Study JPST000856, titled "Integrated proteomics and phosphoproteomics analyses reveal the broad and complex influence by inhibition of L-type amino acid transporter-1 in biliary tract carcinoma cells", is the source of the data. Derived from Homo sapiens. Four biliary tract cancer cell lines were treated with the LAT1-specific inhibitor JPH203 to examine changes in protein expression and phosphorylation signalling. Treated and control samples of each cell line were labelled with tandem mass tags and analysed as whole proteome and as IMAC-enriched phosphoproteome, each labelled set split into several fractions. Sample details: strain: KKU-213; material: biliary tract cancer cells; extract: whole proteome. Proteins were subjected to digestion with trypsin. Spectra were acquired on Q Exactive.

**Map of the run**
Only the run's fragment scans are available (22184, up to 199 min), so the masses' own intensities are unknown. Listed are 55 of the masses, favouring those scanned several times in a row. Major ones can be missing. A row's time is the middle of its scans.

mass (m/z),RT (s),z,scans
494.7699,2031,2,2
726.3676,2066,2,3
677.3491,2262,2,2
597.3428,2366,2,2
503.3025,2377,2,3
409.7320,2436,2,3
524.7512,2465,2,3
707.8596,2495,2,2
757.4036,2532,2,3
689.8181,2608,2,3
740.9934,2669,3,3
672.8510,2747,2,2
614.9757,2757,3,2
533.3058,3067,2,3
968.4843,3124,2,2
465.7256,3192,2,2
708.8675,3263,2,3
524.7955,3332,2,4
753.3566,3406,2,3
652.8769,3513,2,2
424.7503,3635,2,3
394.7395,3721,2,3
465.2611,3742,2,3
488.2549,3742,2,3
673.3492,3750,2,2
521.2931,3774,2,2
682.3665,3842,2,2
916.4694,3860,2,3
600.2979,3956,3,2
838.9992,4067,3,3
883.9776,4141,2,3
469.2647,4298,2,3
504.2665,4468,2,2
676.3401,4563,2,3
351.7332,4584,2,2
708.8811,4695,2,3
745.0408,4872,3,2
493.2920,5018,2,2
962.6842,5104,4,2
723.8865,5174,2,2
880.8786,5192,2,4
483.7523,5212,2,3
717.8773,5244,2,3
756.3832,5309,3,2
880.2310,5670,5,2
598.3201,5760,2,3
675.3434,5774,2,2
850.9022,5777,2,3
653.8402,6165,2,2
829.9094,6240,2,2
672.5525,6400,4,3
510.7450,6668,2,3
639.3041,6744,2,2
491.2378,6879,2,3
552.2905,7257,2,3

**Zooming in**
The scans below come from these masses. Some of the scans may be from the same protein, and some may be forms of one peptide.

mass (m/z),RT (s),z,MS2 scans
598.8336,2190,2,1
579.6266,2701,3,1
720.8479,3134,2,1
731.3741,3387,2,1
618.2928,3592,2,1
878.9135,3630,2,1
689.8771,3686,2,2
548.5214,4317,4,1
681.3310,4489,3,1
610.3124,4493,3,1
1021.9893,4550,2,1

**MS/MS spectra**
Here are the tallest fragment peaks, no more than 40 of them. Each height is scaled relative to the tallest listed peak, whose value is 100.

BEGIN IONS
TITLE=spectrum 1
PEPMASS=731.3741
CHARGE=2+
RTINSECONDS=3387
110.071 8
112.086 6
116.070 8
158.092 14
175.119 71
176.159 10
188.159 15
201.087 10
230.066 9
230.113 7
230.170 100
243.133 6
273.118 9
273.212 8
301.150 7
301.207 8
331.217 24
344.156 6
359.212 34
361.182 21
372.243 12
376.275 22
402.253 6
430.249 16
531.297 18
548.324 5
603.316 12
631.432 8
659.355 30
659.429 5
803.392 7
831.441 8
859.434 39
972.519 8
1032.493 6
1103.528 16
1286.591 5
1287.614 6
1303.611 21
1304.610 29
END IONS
Rank 1: (+229.16)-EATQAEIEADR [99%]
Protein: Laminin subunit gamma-2 (LAMC2, Q13753)
Labelled peaks: y1 (175.12) | y3 (361.18) | y7 (803.39) | y9 (1032.49) | y10 (1103.53) | b1 (359.21) | b2 (430.25) | b3 (531.30) | b4 (659.36) | b6 (859.43) | b7 (972.52) | b10 (1287.61) | y1-17 (158.09) | y2-17 (273.12) | y3-17 (344.16) | a1 (331.22) | a2 (402.25) | a6 (831.44) | int(AE) (201.09) | int(TQ) (230.11) | int(EI) (243.13) | int(ATQ) (301.15) | R-17 immonium (112.09) | whole tag (230.17)

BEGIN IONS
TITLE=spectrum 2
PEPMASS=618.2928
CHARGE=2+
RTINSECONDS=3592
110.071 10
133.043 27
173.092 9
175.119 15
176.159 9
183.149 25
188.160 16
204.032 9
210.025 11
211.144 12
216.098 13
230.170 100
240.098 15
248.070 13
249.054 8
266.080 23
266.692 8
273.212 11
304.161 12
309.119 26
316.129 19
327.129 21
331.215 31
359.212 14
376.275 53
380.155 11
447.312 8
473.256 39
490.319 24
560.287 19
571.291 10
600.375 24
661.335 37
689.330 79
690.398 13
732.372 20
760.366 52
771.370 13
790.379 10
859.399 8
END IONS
Rank 1: (+229.16)-AGDSEAPLC(+57.02)S [99%]
Protein: CAAX prenyl protease 2 (RCE1, Q9Y256)
Labelled peaks: y2 (266.08) | b3 (473.26) | b4 (560.29) | b5 (689.33) | b6 (760.37) | y2-18 (248.07) | a1 (273.21) | a5 (661.34) | a6 (732.37) | C(cam) immonium (133.04) | whole tag (230.17)

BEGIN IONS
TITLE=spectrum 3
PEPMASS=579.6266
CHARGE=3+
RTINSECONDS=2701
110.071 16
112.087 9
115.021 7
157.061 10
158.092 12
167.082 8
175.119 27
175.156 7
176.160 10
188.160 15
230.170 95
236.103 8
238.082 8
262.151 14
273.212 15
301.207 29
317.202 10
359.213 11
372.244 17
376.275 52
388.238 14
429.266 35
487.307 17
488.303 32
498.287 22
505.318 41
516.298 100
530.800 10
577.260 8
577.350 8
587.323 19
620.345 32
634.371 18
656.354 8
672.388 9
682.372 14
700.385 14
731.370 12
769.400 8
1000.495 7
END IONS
Rank 1: (+229.16)-AAGSPSSSDQDEK(+229.16) [99%]
Protein: Protein PRRC2C (PRRC2C, Q9Y520)
Labelled peaks: y1 (376.28) | y2 (505.32) | y3 (620.35) | b1 (301.21) | b2 (372.24) | b3 (429.27) | b4 (516.30) | b6 (700.39) | y2-18 (487.31) | y4-17 (731.37) | b4-18 (498.29) | b6-18 (682.37) | b7-18 (769.40) | a1 (273.21) | a4 (488.30) | a6 (672.39) | whole tag (230.17)

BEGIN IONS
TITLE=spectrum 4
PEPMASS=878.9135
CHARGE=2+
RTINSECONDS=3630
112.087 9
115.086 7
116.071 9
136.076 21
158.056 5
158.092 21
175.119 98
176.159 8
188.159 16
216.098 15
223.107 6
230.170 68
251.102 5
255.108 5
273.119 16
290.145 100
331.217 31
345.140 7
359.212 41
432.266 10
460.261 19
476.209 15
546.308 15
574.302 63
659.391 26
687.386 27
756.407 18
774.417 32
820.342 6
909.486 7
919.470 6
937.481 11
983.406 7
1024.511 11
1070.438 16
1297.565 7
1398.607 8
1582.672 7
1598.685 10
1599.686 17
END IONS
Rank 1: (+229.16)-ETNISYSQEADDR [99%]
Protein: Alkyldihydroxyacetonephosphate synthase, peroxisomal (AGPS, O00116)
Labelled peaks: y1 (175.12) | y2 (290.15) | y4 (476.21) | y7 (820.34) | y8 (983.41) | y9 (1070.44) | y11 (1297.57) | y12 (1398.61) | b1 (359.21) | b2 (460.26) | b3 (574.30) | b4 (687.39) | b5 (774.42) | b6 (937.48) | b7 (1024.51) | y1-17 (158.09) | y2-17 (273.12) | b5-18 (756.41) | b6-18 (919.47) | a1 (331.22) | a2 (432.27) | a3 (546.31) | a4 (659.39) | a6 (909.49) | int(TN) (216.10) | int(SY-28) (223.11) | int(SY) (251.10) | int(SQE) (345.14) | R-17 immonium (112.09) | Y immonium (136.08) | whole tag (230.17)

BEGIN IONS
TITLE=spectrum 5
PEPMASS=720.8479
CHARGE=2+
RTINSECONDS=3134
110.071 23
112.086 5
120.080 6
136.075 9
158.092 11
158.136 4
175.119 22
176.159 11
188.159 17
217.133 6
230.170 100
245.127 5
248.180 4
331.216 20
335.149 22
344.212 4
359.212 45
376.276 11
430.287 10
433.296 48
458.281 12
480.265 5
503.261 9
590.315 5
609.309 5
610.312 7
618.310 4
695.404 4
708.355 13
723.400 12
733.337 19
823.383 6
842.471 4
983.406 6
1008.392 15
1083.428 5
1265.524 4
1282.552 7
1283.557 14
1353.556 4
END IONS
Rank 1: (+229.16)-EVC(+57.02)DC(+57.02)N(+0.98)GK(+229.16) [99%]
Protein: Laminin subunit gamma-2 (LAMC2, Q13753)
Labelled peaks: y1 (376.28) | y2 (433.30) | y4 (708.36) | y5 (823.38) | y6 (983.41) | b1 (359.21) | b2 (458.28) | b3 (618.31) | b4 (733.34) | b6 (1008.39) | a1 (331.22) | a2 (430.29) | a3 (590.32) | whole tag (230.17)

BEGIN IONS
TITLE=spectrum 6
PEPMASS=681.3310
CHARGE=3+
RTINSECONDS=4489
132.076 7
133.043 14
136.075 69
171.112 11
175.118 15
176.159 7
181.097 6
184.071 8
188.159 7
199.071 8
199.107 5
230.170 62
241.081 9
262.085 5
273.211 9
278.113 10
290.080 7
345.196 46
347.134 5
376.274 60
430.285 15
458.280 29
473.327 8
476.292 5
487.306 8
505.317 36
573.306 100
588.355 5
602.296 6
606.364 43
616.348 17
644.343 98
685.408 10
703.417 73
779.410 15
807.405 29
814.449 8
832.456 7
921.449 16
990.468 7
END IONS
Rank 1: (+229.16)-DIN(+0.98)AYNC(+57.02)EEPTEK(+229.16) [99%]
Protein: Peroxiredoxin-6 (PRDX6, P30041)
Labelled peaks: y1 (376.27) | y2 (505.32) | y3 (606.36) | y4 (703.42) | y5 (832.46) | b1 (345.20) | b2 (458.28) | b3 (573.31) | b4 (644.34) | b5 (807.41) | b6 (921.45) | y2-18 (487.31) | y3-18 (588.36) | y4-18 (685.41) | y5-18 (814.45) | a2 (430.29) | a4 (616.35) | a5 (779.41) | int(PT-28) (171.11) | int(PT-18) (181.10) | int(PT) (199.11) | int(C(+57.02)E-28) (262.09) | int(YN) (278.11) | int(C(+57.02)E) (290.08) | C(cam) immonium (133.04) | Y immonium (136.08) | whole tag (230.17)

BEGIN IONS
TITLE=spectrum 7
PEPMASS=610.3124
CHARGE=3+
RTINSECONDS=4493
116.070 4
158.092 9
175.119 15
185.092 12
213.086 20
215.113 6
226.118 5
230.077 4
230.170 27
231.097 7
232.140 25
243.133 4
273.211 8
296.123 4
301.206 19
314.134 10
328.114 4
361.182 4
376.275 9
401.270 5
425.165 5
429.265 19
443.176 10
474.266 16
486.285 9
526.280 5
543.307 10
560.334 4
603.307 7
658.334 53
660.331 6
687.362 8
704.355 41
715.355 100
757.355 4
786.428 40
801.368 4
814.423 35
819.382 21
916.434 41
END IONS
Rank 1: (+229.16)-AQGGDGVVPDTELEGR [99%]
Protein: Laminin subunit gamma-2 (LAMC2, Q13753)
Labelled peaks: y1 (175.12) | y2 (232.14) | y3 (361.18) | y4 (474.27) | y5 (603.31) | y6 (704.36) | y7 (819.38) | y8 (916.43) | b1 (301.21) | b2 (429.27) | b3 (486.29) | b4 (543.31) | b5 (658.33) | b6 (715.36) | b7 (814.42) | y1-17 (158.09) | y2-17 (215.11) | y7-18 (801.37) | b4-17 (526.28) | a1 (273.21) | a2 (401.27) | a6 (687.36) | a7 (786.43) | int(PD-28) (185.09) | int(PD) (213.09) | int(GGD) (230.08) | int(TE) (231.10) | int(EL) (243.13) | int(PDT-18) (296.12) | int(PDT) (314.13) | int(PDTE) (443.18) | whole tag (230.17)

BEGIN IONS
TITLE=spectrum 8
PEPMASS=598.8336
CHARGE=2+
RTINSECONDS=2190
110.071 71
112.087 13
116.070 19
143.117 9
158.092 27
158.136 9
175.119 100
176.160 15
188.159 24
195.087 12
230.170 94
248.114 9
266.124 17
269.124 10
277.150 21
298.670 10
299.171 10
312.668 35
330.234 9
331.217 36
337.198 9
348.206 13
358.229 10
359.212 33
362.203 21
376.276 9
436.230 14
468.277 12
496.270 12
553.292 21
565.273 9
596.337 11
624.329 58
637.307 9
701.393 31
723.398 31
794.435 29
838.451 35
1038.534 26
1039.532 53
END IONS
Rank 1: (+229.16)-EHGAVAVER [99%]
Protein: NSFL1 cofactor p47 (NSFL1C, Q9UNZ2)
Labelled peaks: y1 (175.12) | y7 (701.39) | y8 (838.45) | b1 (359.21) | b2 (496.27) | b3 (553.29) | b4 (624.33) | b4^2+ (312.67) | b5 (723.40) | b5^2+ (362.20) | b6 (794.44) | y1-17 (158.09) | a1 (331.22) | a2 (468.28) | a4 (596.34) | int(HG) (195.09) | int(HGA) (266.12) | int(GAVA) (299.17) | H immonium (110.07) | R-17 immonium (112.09) | whole tag (230.17)

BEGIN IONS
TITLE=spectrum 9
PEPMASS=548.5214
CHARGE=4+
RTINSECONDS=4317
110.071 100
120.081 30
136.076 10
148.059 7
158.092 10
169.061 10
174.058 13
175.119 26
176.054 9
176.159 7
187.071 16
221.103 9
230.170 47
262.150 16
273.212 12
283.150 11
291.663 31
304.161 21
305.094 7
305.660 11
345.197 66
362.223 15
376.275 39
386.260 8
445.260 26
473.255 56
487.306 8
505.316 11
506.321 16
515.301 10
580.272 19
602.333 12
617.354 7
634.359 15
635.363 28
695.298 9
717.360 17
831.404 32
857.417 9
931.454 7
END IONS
Rank 1: (+229.16)-DQHADDVK(+229.16)EDFEER [99%]
Protein: Lethal(3)malignant brain tumor-like protein 3 (L3MBTL3, Q96JM7)
Labelled peaks: y1 (175.12) | y2 (304.16) | y4 (580.27) | y5 (695.30) | b1 (345.20) | b2 (473.26) | b3^2+ (305.66) | y1-17 (158.09) | a2 (445.26) | int(AD) (187.07) | int(K(+229.16)E) (487.31) | int(K(+229.16)ED) (602.33) | H immonium (110.07) | F immonium (120.08) | whole tag (230.17)

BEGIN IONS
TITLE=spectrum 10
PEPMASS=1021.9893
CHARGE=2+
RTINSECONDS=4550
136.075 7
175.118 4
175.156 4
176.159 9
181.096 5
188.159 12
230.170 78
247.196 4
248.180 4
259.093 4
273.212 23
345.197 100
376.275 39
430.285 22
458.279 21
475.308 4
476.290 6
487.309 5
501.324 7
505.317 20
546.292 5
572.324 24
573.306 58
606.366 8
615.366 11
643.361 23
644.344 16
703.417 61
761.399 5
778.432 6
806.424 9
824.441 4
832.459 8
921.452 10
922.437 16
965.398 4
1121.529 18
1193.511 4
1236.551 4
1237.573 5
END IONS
Rank 1: (+229.16)-DINAYN(+0.98)C(+57.02)EEPTEK(+229.16) as its M+1 isotope [70%] or (+229.16)-DIN(+0.98)AYN(+0.98)C(+57.02)EEPTEK(+229.16) [20%]
Protein: Peroxiredoxin-6 (PRDX6, P30041)
Labelled peaks (best match): y1 (376.28) | y2 (505.32) | y3 (606.37) | y4 (703.42) | y5 (832.46) | y7 (1121.53) | y8 (1236.55) | b1 (345.20) | b2 (458.28) | b3 (572.32) | b4 (643.36) | b5 (806.42) | b6 (921.45) | y2-18 (487.31) | a2 (430.29) | a4 (615.37) | a5 (778.43) | int(EE) (259.09) | Y immonium (136.08) | whole tag (230.17)

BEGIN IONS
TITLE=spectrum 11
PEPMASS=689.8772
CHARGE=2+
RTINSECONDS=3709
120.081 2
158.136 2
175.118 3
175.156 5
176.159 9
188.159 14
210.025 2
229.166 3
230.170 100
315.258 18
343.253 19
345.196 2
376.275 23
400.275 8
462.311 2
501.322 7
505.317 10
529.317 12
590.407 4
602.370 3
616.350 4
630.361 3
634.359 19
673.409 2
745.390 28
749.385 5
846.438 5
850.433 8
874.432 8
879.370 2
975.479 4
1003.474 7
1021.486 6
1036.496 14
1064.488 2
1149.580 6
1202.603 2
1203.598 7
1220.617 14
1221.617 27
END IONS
Rank 1: (+229.16)-LGETDEEK(+229.16) [99%]
Protein: Small ribosomal subunit protein mS23 (MRPS23, Q9Y3D9)
Labelled peaks: y1 (376.28) | y2 (505.32) | y3 (634.36) | y4 (749.39) | y5 (850.43) | y7 (1036.50) | b1 (343.25) | b2 (400.28) | b3 (529.32) | b4 (630.36) | b5 (745.39) | b6 (874.43) | b7 (1003.47) | y3-18 (616.35) | a1 (315.26) | a3 (501.32) | a4 (602.37) | a6 (846.44) | a7 (975.48) | whole tag (230.17)

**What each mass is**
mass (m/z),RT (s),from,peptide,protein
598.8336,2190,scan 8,(+229.16)-EHGAVAVER,NSFL1C
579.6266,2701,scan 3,(+229.16)-AAGSPSSSDQDEK(+229.16),PRRC2C
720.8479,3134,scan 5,(+229.16)-EVC(+57.02)DC(+57.02)N(+0.98)GK(+229.16),LAMC2
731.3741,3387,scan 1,(+229.16)-EATQAEIEADR,LAMC2
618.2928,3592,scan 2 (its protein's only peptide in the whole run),(+229.16)-AGDSEAPLC(+57.02)S,RCE1 (rests on one peptide)
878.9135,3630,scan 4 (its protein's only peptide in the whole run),(+229.16)-ETNISYSQEADDR,AGPS (rests on one peptide)
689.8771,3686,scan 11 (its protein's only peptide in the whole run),(+229.16)-LGETDEEK(+229.16),MRPS23 (rests on one peptide)
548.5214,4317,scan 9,(+229.16)-DQHADDVK(+229.16)EDFEER,L3MBTL3
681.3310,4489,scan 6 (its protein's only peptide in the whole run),(+229.16)-DIN(+0.98)AYNC(+57.02)EEPTEK(+229.16),PRDX6 (rests on one peptide)
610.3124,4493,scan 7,(+229.16)-AQGGDGVVPDTELEGR,LAMC2
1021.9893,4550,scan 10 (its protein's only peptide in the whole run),(+229.16)-DINAYN(+0.98)C(+57.02)EEPTEK(+229.16) as its M+1 isotope (uncertain),PRDX6 (rests on one peptide)

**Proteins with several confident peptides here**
- Scans 1, 5 and 7: 3 peptides of Laminin subunit gamma-2 (LAMC2, Q13753). These scans cover residues 26-33, 637-652 and 833-843 of its 1193 residues.